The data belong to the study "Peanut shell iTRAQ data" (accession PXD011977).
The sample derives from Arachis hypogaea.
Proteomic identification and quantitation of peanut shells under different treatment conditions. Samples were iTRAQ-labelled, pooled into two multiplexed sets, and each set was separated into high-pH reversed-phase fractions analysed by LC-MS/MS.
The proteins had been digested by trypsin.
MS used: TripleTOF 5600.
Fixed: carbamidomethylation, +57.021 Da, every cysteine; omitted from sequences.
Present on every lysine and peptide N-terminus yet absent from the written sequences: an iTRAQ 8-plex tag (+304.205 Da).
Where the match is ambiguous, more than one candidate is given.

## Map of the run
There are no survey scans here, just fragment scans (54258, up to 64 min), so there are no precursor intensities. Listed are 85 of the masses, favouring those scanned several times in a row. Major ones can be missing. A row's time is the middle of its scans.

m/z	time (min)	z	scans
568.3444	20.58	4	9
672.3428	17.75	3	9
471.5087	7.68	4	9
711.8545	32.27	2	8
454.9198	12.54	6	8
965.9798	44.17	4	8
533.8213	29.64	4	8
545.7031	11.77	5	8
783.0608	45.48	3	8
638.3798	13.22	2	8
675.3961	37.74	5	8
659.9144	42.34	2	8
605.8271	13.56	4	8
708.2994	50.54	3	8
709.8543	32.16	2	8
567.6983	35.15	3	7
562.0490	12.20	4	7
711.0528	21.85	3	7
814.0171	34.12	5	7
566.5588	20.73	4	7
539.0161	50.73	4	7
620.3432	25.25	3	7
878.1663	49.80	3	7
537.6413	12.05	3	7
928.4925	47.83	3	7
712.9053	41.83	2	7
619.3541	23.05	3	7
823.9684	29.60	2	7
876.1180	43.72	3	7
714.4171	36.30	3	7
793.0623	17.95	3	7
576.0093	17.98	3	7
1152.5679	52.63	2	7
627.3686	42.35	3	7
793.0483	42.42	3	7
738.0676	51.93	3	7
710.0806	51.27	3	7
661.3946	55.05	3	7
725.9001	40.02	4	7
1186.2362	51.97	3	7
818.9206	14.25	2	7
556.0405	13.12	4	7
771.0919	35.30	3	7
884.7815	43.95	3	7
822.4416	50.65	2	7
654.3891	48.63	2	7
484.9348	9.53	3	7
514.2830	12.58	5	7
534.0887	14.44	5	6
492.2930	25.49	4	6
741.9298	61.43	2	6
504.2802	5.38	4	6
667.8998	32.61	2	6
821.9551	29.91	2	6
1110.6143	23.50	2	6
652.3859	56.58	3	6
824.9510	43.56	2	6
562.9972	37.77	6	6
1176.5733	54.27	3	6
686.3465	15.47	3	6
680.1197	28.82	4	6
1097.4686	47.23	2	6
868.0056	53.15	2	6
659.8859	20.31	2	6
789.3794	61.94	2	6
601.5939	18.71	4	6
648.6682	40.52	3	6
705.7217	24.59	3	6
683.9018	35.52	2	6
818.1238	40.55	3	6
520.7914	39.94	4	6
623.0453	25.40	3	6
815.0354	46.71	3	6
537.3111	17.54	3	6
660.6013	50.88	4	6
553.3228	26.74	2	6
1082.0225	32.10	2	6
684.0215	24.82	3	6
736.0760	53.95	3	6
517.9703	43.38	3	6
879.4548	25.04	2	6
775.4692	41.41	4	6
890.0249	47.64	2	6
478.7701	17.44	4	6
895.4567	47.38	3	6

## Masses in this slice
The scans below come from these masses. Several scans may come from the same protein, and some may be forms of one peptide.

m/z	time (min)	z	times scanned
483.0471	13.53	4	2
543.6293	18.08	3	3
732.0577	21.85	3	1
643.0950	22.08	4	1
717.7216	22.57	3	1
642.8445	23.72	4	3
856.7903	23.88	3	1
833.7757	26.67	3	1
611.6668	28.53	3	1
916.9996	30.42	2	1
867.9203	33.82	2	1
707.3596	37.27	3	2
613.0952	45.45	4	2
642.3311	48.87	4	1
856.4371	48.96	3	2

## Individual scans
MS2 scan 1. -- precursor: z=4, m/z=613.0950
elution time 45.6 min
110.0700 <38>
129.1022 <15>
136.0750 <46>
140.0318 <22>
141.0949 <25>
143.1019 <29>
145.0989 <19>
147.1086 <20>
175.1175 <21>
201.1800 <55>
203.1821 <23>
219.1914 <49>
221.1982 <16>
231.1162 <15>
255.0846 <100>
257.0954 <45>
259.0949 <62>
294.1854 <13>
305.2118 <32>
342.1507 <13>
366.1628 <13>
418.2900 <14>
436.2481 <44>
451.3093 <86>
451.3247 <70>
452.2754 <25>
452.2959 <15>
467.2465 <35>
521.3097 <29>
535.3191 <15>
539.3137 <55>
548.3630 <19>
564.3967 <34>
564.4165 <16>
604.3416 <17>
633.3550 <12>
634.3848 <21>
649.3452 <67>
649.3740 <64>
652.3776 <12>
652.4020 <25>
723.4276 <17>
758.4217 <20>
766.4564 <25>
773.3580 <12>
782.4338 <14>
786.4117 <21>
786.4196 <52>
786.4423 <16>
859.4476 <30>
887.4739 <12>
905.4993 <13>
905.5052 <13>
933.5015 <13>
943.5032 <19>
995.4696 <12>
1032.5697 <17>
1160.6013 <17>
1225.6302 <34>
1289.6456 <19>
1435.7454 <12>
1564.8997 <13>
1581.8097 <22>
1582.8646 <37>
Top hit: FSIAYNLDREFGPALK (confident)
Fragment assignments: {"y1": 451.3247, "y2": 564.3967, "y11^2": 782.4338, "b1": 452.2754, "b2": 539.3137, "b3": 652.4020, "b4": 723.4276, "b12^2": 859.4476, "b14^2": 943.5032, "b2-18": 521.3097, "b3-18": 634.3848, "imm Y": 136.0750, "whole tag": 305.2118}

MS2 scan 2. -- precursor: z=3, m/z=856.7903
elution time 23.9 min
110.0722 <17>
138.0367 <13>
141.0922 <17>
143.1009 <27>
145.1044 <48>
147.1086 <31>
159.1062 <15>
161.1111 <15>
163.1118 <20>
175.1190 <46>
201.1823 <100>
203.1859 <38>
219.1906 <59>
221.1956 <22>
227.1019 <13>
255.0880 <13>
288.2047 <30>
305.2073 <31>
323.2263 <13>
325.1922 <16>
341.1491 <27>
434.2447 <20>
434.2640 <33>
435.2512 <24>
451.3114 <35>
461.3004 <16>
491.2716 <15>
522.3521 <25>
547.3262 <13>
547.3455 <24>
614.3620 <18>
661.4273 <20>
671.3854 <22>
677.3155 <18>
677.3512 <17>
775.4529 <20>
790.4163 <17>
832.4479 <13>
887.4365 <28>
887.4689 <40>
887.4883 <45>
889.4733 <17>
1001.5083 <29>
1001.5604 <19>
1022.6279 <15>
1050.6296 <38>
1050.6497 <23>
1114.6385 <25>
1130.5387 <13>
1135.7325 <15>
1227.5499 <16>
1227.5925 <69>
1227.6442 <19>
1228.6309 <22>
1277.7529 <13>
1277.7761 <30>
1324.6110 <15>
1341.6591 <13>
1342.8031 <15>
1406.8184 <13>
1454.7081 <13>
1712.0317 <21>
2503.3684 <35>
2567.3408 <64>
Top hit: KTM(ox)EINPENPIMEELR (confident)
Fragment assignments: {"y1": 175.1190, "y2": 288.2047, "y5": 677.3155, "y6": 790.4163, "y7": 887.4689, "y8": 1001.5083, "y9": 1130.5387, "y10": 1227.5925, "y11": 1341.6591, "y12": 1454.7081, "b4": 1114.6385, "b5^2": 614.3620, "b6^2": 671.3854, "y11-17": 1324.6110, "b9-18^2": 832.4479}

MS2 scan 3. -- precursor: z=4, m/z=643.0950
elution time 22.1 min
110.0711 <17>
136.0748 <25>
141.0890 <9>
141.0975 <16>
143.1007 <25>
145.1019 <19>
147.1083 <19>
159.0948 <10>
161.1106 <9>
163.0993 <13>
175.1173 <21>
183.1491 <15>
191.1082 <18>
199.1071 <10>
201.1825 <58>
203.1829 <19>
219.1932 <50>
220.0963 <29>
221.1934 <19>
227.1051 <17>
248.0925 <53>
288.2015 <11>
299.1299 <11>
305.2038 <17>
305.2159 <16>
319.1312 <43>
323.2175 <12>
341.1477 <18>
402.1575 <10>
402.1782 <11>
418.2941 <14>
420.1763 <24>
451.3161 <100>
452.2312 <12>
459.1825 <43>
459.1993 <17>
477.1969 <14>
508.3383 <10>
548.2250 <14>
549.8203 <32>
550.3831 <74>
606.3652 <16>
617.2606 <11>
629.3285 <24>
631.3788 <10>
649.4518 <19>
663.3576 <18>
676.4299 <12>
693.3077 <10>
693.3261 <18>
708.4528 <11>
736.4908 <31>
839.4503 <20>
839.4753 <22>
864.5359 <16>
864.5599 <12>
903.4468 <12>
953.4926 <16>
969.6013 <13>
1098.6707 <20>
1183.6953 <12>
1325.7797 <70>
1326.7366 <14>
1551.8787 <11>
Top hit: KTMEINPENPIM(ox)EELR as its M+1 isotope (fairly confident); else KTMEINPEN(deam)PIM(ox)EELR (doubtful); else KTMEIN(deam)PENPIM(ox)EELR (doubtful)
Fragment assignments, taking the likeliest candidate: {"y1": 175.1173, "y2": 288.2015, "y5": 693.3261, "y7": 903.4468, "y7^2": 452.2312, "b3": 969.6013, "b4^2": 549.8203, "b5^2": 606.3652, "b6": 1325.7797, "b8": 1551.8787}

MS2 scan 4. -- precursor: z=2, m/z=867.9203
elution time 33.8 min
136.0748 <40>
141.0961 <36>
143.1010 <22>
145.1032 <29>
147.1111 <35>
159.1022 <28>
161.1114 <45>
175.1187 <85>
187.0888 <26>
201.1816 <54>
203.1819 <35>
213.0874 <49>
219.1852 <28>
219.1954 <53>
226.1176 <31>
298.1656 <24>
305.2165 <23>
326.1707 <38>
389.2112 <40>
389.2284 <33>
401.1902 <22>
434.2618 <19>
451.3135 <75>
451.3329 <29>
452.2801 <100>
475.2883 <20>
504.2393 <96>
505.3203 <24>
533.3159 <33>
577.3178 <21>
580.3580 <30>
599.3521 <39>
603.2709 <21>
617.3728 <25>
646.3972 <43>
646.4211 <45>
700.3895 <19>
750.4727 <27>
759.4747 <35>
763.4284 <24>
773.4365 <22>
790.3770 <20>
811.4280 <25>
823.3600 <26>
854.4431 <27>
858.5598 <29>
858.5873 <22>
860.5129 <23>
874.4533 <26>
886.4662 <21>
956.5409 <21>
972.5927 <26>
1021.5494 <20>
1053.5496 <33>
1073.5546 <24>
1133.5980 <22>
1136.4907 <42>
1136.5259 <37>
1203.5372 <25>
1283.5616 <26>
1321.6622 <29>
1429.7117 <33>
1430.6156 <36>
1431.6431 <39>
Top hit: FFPSEFGN(deam)DVDR (confident)
Fragment assignments: {"y1": 175.1187, "y3": 389.2112, "y4": 504.2393, "y7": 823.3600, "y10": 1136.4907, "y11": 1283.5616, "b1": 452.2801, "b2": 599.3521}

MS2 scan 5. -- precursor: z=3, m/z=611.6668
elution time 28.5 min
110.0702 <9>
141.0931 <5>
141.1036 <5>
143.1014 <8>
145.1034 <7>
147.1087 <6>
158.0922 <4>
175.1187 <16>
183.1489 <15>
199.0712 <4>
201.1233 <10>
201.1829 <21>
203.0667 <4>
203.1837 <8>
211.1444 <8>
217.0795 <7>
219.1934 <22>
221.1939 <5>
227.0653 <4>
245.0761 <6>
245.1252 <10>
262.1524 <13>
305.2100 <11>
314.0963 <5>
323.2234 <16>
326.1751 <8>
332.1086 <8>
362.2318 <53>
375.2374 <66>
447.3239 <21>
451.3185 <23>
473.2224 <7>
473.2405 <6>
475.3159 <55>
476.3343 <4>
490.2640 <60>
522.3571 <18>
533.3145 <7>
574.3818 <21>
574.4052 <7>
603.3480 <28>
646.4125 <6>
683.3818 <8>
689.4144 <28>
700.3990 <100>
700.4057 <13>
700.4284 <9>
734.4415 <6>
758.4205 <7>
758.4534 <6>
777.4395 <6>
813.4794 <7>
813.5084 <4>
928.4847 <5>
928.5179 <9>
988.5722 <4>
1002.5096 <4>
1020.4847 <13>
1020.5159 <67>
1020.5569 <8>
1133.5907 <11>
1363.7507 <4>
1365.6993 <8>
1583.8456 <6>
Top hit: GIVDSEDLPLN(deam)ISR (confident)
Fragment assignments: {"y1": 175.1187, "y2": 262.1524, "y3": 375.2374, "y4": 490.2640, "y5": 603.3480, "y6": 700.3990, "y7": 813.4794, "y8": 928.5179, "b1": 362.2318, "b2": 475.3159, "b3": 574.3818, "b4": 689.4144, "b7": 1020.5159, "b8": 1133.5907, "y1-17": 158.0922, "y2-17": 245.1252, "y4-17": 473.2405, "y6-17": 683.3818, "b5-18": 758.4205, "b7-18": 1002.5096, "a2": 447.3239, "int. LP-28": 183.1489, "int. IS": 201.1233, "int. DS": 203.0667, "int. LP": 211.1444, "int. ED-18": 227.0653, "int. ED": 245.0761, "int. DSE-18": 314.0963, "int. DSE": 332.1086, "whole tag": 305.2100}

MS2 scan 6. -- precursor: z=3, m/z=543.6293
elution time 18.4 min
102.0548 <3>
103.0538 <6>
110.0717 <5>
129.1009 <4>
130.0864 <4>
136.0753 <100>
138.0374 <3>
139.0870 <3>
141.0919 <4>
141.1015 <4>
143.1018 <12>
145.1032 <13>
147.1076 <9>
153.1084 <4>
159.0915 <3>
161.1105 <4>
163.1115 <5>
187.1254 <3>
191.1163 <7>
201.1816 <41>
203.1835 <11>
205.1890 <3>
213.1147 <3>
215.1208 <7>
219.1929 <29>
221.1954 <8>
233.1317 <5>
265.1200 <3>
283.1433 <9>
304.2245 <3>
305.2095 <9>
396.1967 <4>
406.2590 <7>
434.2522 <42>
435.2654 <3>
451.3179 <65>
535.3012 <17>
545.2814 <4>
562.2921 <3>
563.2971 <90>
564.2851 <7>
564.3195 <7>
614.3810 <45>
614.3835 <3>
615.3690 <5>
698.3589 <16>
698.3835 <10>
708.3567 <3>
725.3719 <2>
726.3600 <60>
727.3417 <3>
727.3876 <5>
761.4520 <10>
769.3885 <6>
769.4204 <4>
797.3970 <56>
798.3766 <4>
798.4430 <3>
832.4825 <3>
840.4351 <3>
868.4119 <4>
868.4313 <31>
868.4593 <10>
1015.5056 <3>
Top hit: EEYAAFYK (confident)
Fragment assignments: {"y1": 451.3179, "y2": 614.3810, "y3": 761.4520, "y4": 832.4825, "b1": 434.2522, "b2": 563.2971, "b3": 726.3600, "b4": 797.3970, "b5": 868.4313, "b6": 1015.5056, "b2-18": 545.2814, "b3-18": 708.3567, "a1": 406.2590, "a2": 535.3012, "a3": 698.3589, "a5": 840.4351, "imm E": 102.0548, "imm Y": 136.0753, "whole tag": 305.2095}

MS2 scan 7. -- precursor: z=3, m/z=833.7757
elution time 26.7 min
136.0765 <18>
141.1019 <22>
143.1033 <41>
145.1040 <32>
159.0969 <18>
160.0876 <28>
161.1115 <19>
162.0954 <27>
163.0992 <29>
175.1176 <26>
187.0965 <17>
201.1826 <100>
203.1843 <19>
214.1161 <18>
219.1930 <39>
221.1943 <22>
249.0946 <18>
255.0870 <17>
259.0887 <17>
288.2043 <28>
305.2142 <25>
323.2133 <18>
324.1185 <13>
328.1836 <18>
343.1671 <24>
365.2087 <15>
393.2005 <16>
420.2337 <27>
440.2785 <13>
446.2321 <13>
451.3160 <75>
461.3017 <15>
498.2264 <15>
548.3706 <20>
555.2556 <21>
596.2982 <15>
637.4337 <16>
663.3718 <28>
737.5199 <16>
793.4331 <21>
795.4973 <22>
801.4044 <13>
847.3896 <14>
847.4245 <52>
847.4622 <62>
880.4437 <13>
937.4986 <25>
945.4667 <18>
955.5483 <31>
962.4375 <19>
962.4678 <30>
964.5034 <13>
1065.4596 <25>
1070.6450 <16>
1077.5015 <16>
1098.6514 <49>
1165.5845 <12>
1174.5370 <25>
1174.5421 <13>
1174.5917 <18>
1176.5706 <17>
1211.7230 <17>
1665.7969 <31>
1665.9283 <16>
Top hit: KTMEINPDN(deam)GIMEELR (confident)
Fragment assignments: {"y1": 175.1176, "y2": 288.2043, "y7": 847.4245, "y8": 962.4678, "y9": 1077.5015, "y10": 1174.5421, "b1": 737.5199, "b4": 1098.6514, "b5": 1211.7230, "whole tag": 305.2142}

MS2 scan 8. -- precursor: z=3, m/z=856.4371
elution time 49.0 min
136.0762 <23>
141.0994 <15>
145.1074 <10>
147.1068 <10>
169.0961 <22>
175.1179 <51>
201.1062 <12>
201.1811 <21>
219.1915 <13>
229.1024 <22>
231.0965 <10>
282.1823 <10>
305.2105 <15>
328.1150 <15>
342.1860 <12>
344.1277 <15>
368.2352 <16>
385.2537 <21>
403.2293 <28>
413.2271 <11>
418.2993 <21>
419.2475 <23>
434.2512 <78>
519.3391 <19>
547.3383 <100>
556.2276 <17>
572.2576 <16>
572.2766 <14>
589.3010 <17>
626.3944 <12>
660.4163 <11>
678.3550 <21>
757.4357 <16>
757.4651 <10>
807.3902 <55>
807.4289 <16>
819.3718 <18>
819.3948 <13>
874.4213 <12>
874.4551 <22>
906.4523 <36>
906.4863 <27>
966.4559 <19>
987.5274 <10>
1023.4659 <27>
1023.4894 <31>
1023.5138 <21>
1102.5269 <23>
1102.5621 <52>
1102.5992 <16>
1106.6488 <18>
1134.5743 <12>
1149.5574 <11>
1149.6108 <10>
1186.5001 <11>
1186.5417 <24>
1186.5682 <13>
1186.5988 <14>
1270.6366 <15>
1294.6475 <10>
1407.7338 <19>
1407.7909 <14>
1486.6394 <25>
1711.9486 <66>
Top hit: NMQEVPMLAVNYDMGALPIR as its M+1 isotope (fairly confident); else NMQEVPMLAVN(deam)YDMGALPIR (doubtful)
Fragment assignments, taking the likeliest candidate: {"y1": 175.1179, "y3": 385.2537, "y6": 626.3944, "y7": 757.4357, "y10": 1149.5574, "b1": 419.2475, "b3": 678.3550, "b4": 807.3902, "b5": 906.4523, "b7": 1134.5743, "y3-17": 368.2352, "imm Y": 136.0762, "whole tag": 305.2105}

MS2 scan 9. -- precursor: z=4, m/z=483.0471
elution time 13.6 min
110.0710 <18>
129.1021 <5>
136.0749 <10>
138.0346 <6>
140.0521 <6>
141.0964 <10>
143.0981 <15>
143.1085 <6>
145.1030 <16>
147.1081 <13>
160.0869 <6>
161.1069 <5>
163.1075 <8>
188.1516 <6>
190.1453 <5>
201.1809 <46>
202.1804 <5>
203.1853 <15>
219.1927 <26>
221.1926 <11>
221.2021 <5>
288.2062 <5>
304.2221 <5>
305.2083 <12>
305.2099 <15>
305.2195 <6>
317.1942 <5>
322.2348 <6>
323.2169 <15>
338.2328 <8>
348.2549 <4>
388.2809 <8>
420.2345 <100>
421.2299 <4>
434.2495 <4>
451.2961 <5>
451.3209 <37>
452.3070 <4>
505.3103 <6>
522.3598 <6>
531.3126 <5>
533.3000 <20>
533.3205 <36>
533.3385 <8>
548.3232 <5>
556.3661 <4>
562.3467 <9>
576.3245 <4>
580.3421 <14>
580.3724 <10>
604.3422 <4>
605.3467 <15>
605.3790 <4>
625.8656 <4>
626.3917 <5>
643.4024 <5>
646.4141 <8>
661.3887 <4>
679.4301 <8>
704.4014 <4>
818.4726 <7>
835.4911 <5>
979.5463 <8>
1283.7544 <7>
Top hit: DILGDKVEK (confident)
Fragment assignments: {"y1": 451.3209, "y3": 679.4301, "y4^2": 556.3661, "y6": 1283.7544, "b1": 420.2345, "b2": 533.3205, "b3": 646.4141, "y2-18": 562.3467, "y5-17^2": 605.3790, "whole tag": 305.2099}

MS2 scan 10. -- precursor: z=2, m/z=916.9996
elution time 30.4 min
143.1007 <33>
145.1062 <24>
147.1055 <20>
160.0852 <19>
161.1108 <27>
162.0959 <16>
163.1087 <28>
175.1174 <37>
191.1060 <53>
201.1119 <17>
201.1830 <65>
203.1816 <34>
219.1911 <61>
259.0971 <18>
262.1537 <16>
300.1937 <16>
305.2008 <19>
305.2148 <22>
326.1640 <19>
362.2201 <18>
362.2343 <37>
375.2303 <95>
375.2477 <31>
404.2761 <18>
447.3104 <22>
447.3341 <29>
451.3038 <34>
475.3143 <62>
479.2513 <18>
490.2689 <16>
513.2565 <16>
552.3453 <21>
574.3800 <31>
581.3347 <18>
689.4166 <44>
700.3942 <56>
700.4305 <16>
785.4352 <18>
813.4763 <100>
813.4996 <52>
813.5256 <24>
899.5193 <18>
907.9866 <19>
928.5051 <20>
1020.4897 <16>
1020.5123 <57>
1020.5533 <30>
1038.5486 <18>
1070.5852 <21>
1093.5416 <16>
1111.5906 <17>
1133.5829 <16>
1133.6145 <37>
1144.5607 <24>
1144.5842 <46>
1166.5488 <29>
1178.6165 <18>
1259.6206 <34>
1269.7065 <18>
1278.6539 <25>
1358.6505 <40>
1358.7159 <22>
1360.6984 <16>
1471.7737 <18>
Same neutral mass as scan 5, at another charge, but 2 min later. Shared peaks include scan 5's b8, y1, y2, y3, y4, y6, y7 and y8.
Top hit: GIVDSEDLPLN(deam)ISR (confident)
Fragment assignments: {"y1": 175.1174, "y2": 262.1537, "y3": 375.2303, "y4": 490.2689, "y6": 700.3942, "y7": 813.4763, "y8": 928.5051, "y10": 1144.5842, "y11": 1259.6206, "y13": 1471.7737, "b1": 362.2343, "b2": 475.3143, "b3": 574.3800, "b4": 689.4166, "b7": 1020.5123, "b8": 1133.6145, "precursor-18^2": 907.9866, "whole tag": 305.2148}

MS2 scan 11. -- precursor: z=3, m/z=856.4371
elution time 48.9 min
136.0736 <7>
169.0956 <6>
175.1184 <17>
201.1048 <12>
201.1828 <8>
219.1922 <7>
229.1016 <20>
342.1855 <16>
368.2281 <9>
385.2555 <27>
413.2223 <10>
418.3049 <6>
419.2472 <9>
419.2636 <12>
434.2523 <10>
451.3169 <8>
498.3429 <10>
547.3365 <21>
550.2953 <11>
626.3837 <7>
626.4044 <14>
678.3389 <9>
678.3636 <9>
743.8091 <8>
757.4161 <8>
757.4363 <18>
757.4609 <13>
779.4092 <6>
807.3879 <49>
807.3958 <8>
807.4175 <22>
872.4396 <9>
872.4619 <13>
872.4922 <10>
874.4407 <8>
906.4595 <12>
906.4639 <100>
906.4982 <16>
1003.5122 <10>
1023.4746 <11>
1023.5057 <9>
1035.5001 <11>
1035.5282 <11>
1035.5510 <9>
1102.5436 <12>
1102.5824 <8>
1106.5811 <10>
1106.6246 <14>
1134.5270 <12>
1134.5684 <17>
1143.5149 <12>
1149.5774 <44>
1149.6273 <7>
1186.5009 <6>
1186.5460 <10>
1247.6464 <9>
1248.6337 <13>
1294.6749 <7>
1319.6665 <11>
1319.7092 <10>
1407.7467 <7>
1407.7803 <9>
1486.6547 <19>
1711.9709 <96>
Top hit: NMQEVPMLAVNYDMGALPIR as its M+1 isotope (confident)
Fragment assignments: {"y1": 175.1184, "y3": 385.2555, "y4": 498.3429, "y6": 626.4044, "y7": 757.4363, "y8": 872.4619, "y9": 1035.5282, "y10": 1149.5774, "y11": 1248.6337, "y12": 1319.6665, "b1": 419.2636, "b2": 550.2953, "b3": 678.3636, "b4": 807.3958, "b5": 906.4639, "b6": 1003.5122, "b7": 1134.5684, "b8": 1247.6464, "y3-17": 368.2281, "int. PML": 342.1855, "int. PMLA": 413.2223, "imm Y": 136.0736}

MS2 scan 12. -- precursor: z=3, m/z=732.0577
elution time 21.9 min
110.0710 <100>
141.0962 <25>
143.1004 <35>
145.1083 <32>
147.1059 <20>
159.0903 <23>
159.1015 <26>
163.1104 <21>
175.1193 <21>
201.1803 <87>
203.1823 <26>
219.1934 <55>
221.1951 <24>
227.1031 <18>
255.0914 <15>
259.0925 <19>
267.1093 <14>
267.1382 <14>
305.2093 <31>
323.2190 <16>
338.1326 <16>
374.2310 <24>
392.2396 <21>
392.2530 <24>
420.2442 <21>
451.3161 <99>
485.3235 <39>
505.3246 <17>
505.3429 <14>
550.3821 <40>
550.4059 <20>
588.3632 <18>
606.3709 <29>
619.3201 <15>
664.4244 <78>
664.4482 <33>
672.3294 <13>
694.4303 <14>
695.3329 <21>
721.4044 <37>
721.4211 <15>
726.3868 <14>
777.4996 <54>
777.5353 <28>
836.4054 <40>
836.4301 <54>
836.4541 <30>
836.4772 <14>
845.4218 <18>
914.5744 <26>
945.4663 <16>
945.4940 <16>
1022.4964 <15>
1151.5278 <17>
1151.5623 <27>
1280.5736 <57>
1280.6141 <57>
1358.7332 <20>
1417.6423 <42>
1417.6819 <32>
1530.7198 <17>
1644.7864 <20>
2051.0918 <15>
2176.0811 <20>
Top hit: SLTN(deam)DWEEHLNVK (confident)
Fragment assignments: {"y1": 451.3161, "y2": 550.3821, "y3": 664.4244, "y4": 777.4996, "y5": 914.5744, "y8": 1358.7332, "y11^2": 845.4218, "b1": 392.2396, "b2": 505.3246, "b3": 606.3709, "b4": 721.4044, "b5": 836.4301, "b6": 1022.4964, "b7": 1151.5623, "b8": 1280.6141, "b9": 1417.6423, "b10": 1530.7198, "b11": 1644.7864, "y11-18^2": 836.4054, "b3-18": 588.3632, "precursor-17^3": 726.3868, "int. EE": 259.0925, "int. EH": 267.1093, "imm H": 110.0710, "imm W": 159.0903, "whole tag": 305.2093}

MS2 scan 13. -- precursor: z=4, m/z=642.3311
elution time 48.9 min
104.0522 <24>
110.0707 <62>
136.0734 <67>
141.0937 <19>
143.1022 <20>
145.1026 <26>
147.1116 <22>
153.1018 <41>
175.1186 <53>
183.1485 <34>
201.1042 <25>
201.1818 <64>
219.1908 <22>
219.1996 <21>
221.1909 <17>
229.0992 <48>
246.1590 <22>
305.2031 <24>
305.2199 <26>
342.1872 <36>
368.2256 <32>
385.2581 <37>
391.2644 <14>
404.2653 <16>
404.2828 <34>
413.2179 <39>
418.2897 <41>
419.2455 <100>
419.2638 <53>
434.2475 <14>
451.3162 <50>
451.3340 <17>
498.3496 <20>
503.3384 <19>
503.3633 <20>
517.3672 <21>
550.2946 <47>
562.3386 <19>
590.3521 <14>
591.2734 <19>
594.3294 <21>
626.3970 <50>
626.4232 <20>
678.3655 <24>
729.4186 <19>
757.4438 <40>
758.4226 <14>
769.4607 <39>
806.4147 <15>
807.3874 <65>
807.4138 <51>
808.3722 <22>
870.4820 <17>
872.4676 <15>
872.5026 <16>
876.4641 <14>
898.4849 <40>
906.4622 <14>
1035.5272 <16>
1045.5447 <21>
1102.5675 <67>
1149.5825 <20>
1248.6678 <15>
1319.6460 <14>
Top hit: NMQEVPMLAVNYDMGALPIR (confident)
Fragment assignments: {"y1": 175.1186, "y3": 385.2581, "y4": 498.3496, "y6": 626.3970, "y7": 757.4438, "y8": 872.4676, "y9": 1035.5272, "y10": 1149.5825, "b1": 419.2638, "b2": 550.2946, "b3": 678.3655, "b4": 807.3874, "b5": 906.4622, "y3-17": 368.2256, "a1": 391.2644, "int. PML": 342.1872, "imm M": 104.0522, "imm Y": 136.0734}

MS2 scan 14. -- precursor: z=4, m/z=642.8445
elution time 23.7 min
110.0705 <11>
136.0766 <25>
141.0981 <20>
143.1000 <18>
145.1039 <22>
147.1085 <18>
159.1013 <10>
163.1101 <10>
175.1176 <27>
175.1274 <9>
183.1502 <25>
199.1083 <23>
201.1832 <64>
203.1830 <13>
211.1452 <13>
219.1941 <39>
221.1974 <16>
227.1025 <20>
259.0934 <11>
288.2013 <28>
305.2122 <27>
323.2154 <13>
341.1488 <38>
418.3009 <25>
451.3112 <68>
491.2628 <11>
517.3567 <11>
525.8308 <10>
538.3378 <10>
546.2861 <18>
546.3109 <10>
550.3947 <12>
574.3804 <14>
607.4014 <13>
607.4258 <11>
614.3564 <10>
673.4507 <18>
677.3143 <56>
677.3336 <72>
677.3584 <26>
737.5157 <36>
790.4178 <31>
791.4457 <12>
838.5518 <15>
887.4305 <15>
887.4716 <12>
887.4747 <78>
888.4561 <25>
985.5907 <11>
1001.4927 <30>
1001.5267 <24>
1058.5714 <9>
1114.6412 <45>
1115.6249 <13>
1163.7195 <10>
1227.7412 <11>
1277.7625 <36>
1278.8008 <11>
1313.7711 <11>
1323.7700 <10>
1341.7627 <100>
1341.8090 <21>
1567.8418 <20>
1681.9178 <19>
Same neutral mass as scan 2, at another charge and at about the same time. The peaks in common include that scan's b4, b5^2, y1, y2, y6, y7 and y8.
Top hit: KTM(ox)EINPENPIMEELR (confident)
Fragment assignments: {"y1": 175.1176, "y2": 288.2013, "y4": 546.2861, "y5": 677.3336, "y6": 790.4178, "y7": 887.4716, "y8": 1001.4927, "b1": 737.5157, "b2": 838.5518, "b3": 985.5907, "b4": 1114.6412, "b5": 1227.7412, "b5^2": 614.3564, "b6": 1341.7627, "b8": 1567.8418, "b9": 1681.9178, "b5-64": 1163.7195, "b6-64": 1277.7625, "b6-18": 1323.7700, "a6": 1313.7711, "whole tag": 305.2122}

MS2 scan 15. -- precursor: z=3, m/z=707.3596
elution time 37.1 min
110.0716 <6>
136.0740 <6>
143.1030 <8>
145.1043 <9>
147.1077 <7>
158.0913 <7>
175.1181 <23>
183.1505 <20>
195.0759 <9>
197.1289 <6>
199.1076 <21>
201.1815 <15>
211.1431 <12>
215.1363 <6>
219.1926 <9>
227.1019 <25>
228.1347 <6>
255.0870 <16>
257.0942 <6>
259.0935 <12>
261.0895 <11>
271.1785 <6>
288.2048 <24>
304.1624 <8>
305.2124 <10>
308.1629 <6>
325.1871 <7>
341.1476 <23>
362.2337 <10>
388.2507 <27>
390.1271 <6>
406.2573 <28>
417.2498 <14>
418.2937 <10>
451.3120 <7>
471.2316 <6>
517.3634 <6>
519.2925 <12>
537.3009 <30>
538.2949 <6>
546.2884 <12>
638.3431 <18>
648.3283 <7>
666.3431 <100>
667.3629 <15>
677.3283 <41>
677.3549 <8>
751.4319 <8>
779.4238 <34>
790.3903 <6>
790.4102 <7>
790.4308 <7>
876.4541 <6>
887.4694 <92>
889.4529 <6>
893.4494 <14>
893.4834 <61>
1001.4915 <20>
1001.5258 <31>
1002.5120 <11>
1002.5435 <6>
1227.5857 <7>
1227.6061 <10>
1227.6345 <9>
Compared with scan 14, the neutral mass is about 448.29 Da lighter. Recurring here: that scan's y1, y2, y4, y5, y6, y7 and y8. Moved by the same mass: that scan's b3 to 537.3009 (b2 here), b4 to 666.3431 (b3 here), b6 to 893.4834 (b5 here).
Top hit: TMEINPENPIMEELR (confident)
Fragment assignments: {"y1": 175.1181, "y2": 288.2048, "y3": 417.2498, "y4": 546.2884, "y5": 677.3283, "y6": 790.4102, "y7": 887.4694, "y8": 1001.4915, "y10": 1227.6061, "b1": 406.2573, "b2": 537.3009, "b3": 666.3431, "b4": 779.4238, "b5": 893.4834, "y1-17": 158.0913, "y2-17": 271.1785, "b2-18": 519.2925, "b3-18": 648.3283, "b5-17": 876.4541, "a3": 638.3431, "a4": 751.4319, "int. PI-28": 183.1505, "int. PE-28": 199.1076, "int. PI": 211.1431, "int. PE": 227.1019, "int. IN": 228.1347, "int. EE": 259.0935, "int. ME": 261.0895, "int. INP": 325.1871, "int. NPE": 341.1476, "whole tag": 305.2124}

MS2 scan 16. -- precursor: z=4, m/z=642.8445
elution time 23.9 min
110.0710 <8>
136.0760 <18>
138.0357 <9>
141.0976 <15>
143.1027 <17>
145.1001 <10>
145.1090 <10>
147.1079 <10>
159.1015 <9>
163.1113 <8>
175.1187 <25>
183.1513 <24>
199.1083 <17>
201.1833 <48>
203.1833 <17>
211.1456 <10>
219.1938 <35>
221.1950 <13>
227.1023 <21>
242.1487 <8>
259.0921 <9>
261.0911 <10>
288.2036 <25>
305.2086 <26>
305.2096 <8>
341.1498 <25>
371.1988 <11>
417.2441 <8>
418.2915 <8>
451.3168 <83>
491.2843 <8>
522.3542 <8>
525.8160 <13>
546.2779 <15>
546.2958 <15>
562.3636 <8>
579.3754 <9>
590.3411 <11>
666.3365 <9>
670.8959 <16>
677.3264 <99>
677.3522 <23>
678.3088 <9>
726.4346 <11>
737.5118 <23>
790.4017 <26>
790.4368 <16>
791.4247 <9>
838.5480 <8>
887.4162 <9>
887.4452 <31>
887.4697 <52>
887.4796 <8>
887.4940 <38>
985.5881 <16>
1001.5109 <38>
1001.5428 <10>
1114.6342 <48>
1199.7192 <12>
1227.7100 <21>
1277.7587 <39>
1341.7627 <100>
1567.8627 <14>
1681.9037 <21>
The same precursor as scan 14 and at about the same time. Recurring here: scan 14's b9, y1, y2, y4, y5, y6, y7 and y8.
Top hit: KTM(ox)EINPENPIMEELR (confident)
Fragment assignments: {"y1": 175.1187, "y2": 288.2036, "y3": 417.2441, "y4": 546.2958, "y5": 677.3264, "y6": 790.4017, "y7": 887.4697, "y8": 1001.5109, "b1": 737.5118, "b2": 838.5480, "b3": 985.5881, "b4": 1114.6342, "b5": 1227.7100, "b6": 1341.7627, "b8": 1567.8627, "b9": 1681.9037, "b6-64": 1277.7587, "a5": 1199.7192, "int. PE-28": 199.1083, "int. PI": 211.1456, "int. PE": 227.1023, "int. EE": 259.0921, "int. ME": 261.0911, "whole tag": 305.2096}

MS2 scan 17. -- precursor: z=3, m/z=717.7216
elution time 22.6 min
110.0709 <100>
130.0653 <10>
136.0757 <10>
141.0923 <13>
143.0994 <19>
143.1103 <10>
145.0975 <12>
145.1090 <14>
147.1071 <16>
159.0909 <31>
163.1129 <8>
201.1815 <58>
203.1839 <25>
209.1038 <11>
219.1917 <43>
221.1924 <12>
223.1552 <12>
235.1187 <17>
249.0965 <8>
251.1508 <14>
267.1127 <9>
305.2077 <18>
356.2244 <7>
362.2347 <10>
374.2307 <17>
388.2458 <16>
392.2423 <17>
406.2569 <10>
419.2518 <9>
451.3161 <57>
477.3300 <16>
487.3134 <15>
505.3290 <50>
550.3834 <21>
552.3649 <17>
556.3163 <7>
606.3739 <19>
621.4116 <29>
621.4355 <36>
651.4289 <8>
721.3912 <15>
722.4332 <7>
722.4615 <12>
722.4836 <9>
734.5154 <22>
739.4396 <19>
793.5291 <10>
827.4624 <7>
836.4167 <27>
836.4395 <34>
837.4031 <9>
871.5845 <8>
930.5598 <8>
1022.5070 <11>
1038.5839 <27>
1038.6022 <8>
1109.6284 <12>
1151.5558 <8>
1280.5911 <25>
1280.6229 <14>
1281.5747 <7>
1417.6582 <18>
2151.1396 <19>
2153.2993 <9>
Top hit: SLTN(deam)DWEEHLAVK (confident)
Fragment assignments: {"y1": 451.3161, "y2": 550.3834, "y3": 621.4355, "y4": 734.5154, "b1": 392.2423, "b2": 505.3290, "b3": 606.3739, "b4": 721.3912, "b5": 836.4395, "b6": 1022.5070, "b7": 1151.5558, "b8": 1280.5911, "b9": 1417.6582, "y7-18^2": 556.3163, "b2-18": 487.3134, "a2": 477.3300, "precursor": 2151.1396, "int. HL-28": 223.1552, "int. HL": 251.1508, "imm H": 110.0709, "imm W": 159.0909}

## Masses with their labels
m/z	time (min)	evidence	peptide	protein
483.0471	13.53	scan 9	DILGDKVEK	a variant or close relative of Histidine kinase/HSP90-like ATPase domain-containing protein (A0A445AND8)
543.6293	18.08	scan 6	EEYAAFYK	Histidine kinase/HSP90-like ATPase domain-containing protein (A0A445AND8)
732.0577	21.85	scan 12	SLTN(deam)DWEEHLNVK	a variant or close relative of Histidine kinase/HSP90-like ATPase domain-containing protein (A0A445AND8)
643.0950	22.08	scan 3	KTMEINPENPIM(ox)EELR as its M+1 isotope	Histidine kinase/HSP90-like ATPase domain-containing protein (A0A445AND8)
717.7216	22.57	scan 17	SLTN(deam)DWEEHLAVK	Histidine kinase/HSP90-like ATPase domain-containing protein (A0A445AND8)
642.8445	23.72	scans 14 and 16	KTM(ox)EINPENPIMEELR	Histidine kinase/HSP90-like ATPase domain-containing protein (A0A445AND8)
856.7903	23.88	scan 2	KTM(ox)EINPENPIMEELR	Histidine kinase/HSP90-like ATPase domain-containing protein (A0A445AND8)
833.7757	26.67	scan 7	KTMEINPDN(deam)GIMEELR	a variant or close relative of Histidine kinase/HSP90-like ATPase domain-containing protein (A0A445AND8)
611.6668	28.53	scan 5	GIVDSEDLPLN(deam)ISR	Histidine kinase/HSP90-like ATPase domain-containing protein (A0A445AND8)
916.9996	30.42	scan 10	GIVDSEDLPLN(deam)ISR	Histidine kinase/HSP90-like ATPase domain-containing protein (A0A445AND8)
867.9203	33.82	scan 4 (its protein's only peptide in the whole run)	FFPSEFGN(deam)DVDR	NmrA-like domain-containing protein (A0A445BR63) (rests on one peptide)
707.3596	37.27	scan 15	TMEINPENPIMEELR	Histidine kinase/HSP90-like ATPase domain-containing protein (A0A445AND8)
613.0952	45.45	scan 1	FSIAYNLDREFGPALK	Longin domain-containing protein (A0A444XUP6)
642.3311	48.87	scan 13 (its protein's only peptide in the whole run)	NMQEVPMLAVNYDMGALPIR	Polyadenylate-binding protein (A0A445BS64) (rests on one peptide)
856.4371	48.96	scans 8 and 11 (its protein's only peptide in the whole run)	NMQEVPMLAVNYDMGALPIR as its M+1 isotope	Polyadenylate-binding protein (A0A445BS64) (rests on one peptide)

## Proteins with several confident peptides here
- Scans 2, 3, 5, 6, 7, 9, 10, 12, 14, 15, 16 and 17: 8 peptides of Histidine kinase/HSP90-like ATPase domain-containing protein (Ahy_B01g052015, A0A445AND8) or of its close relatives.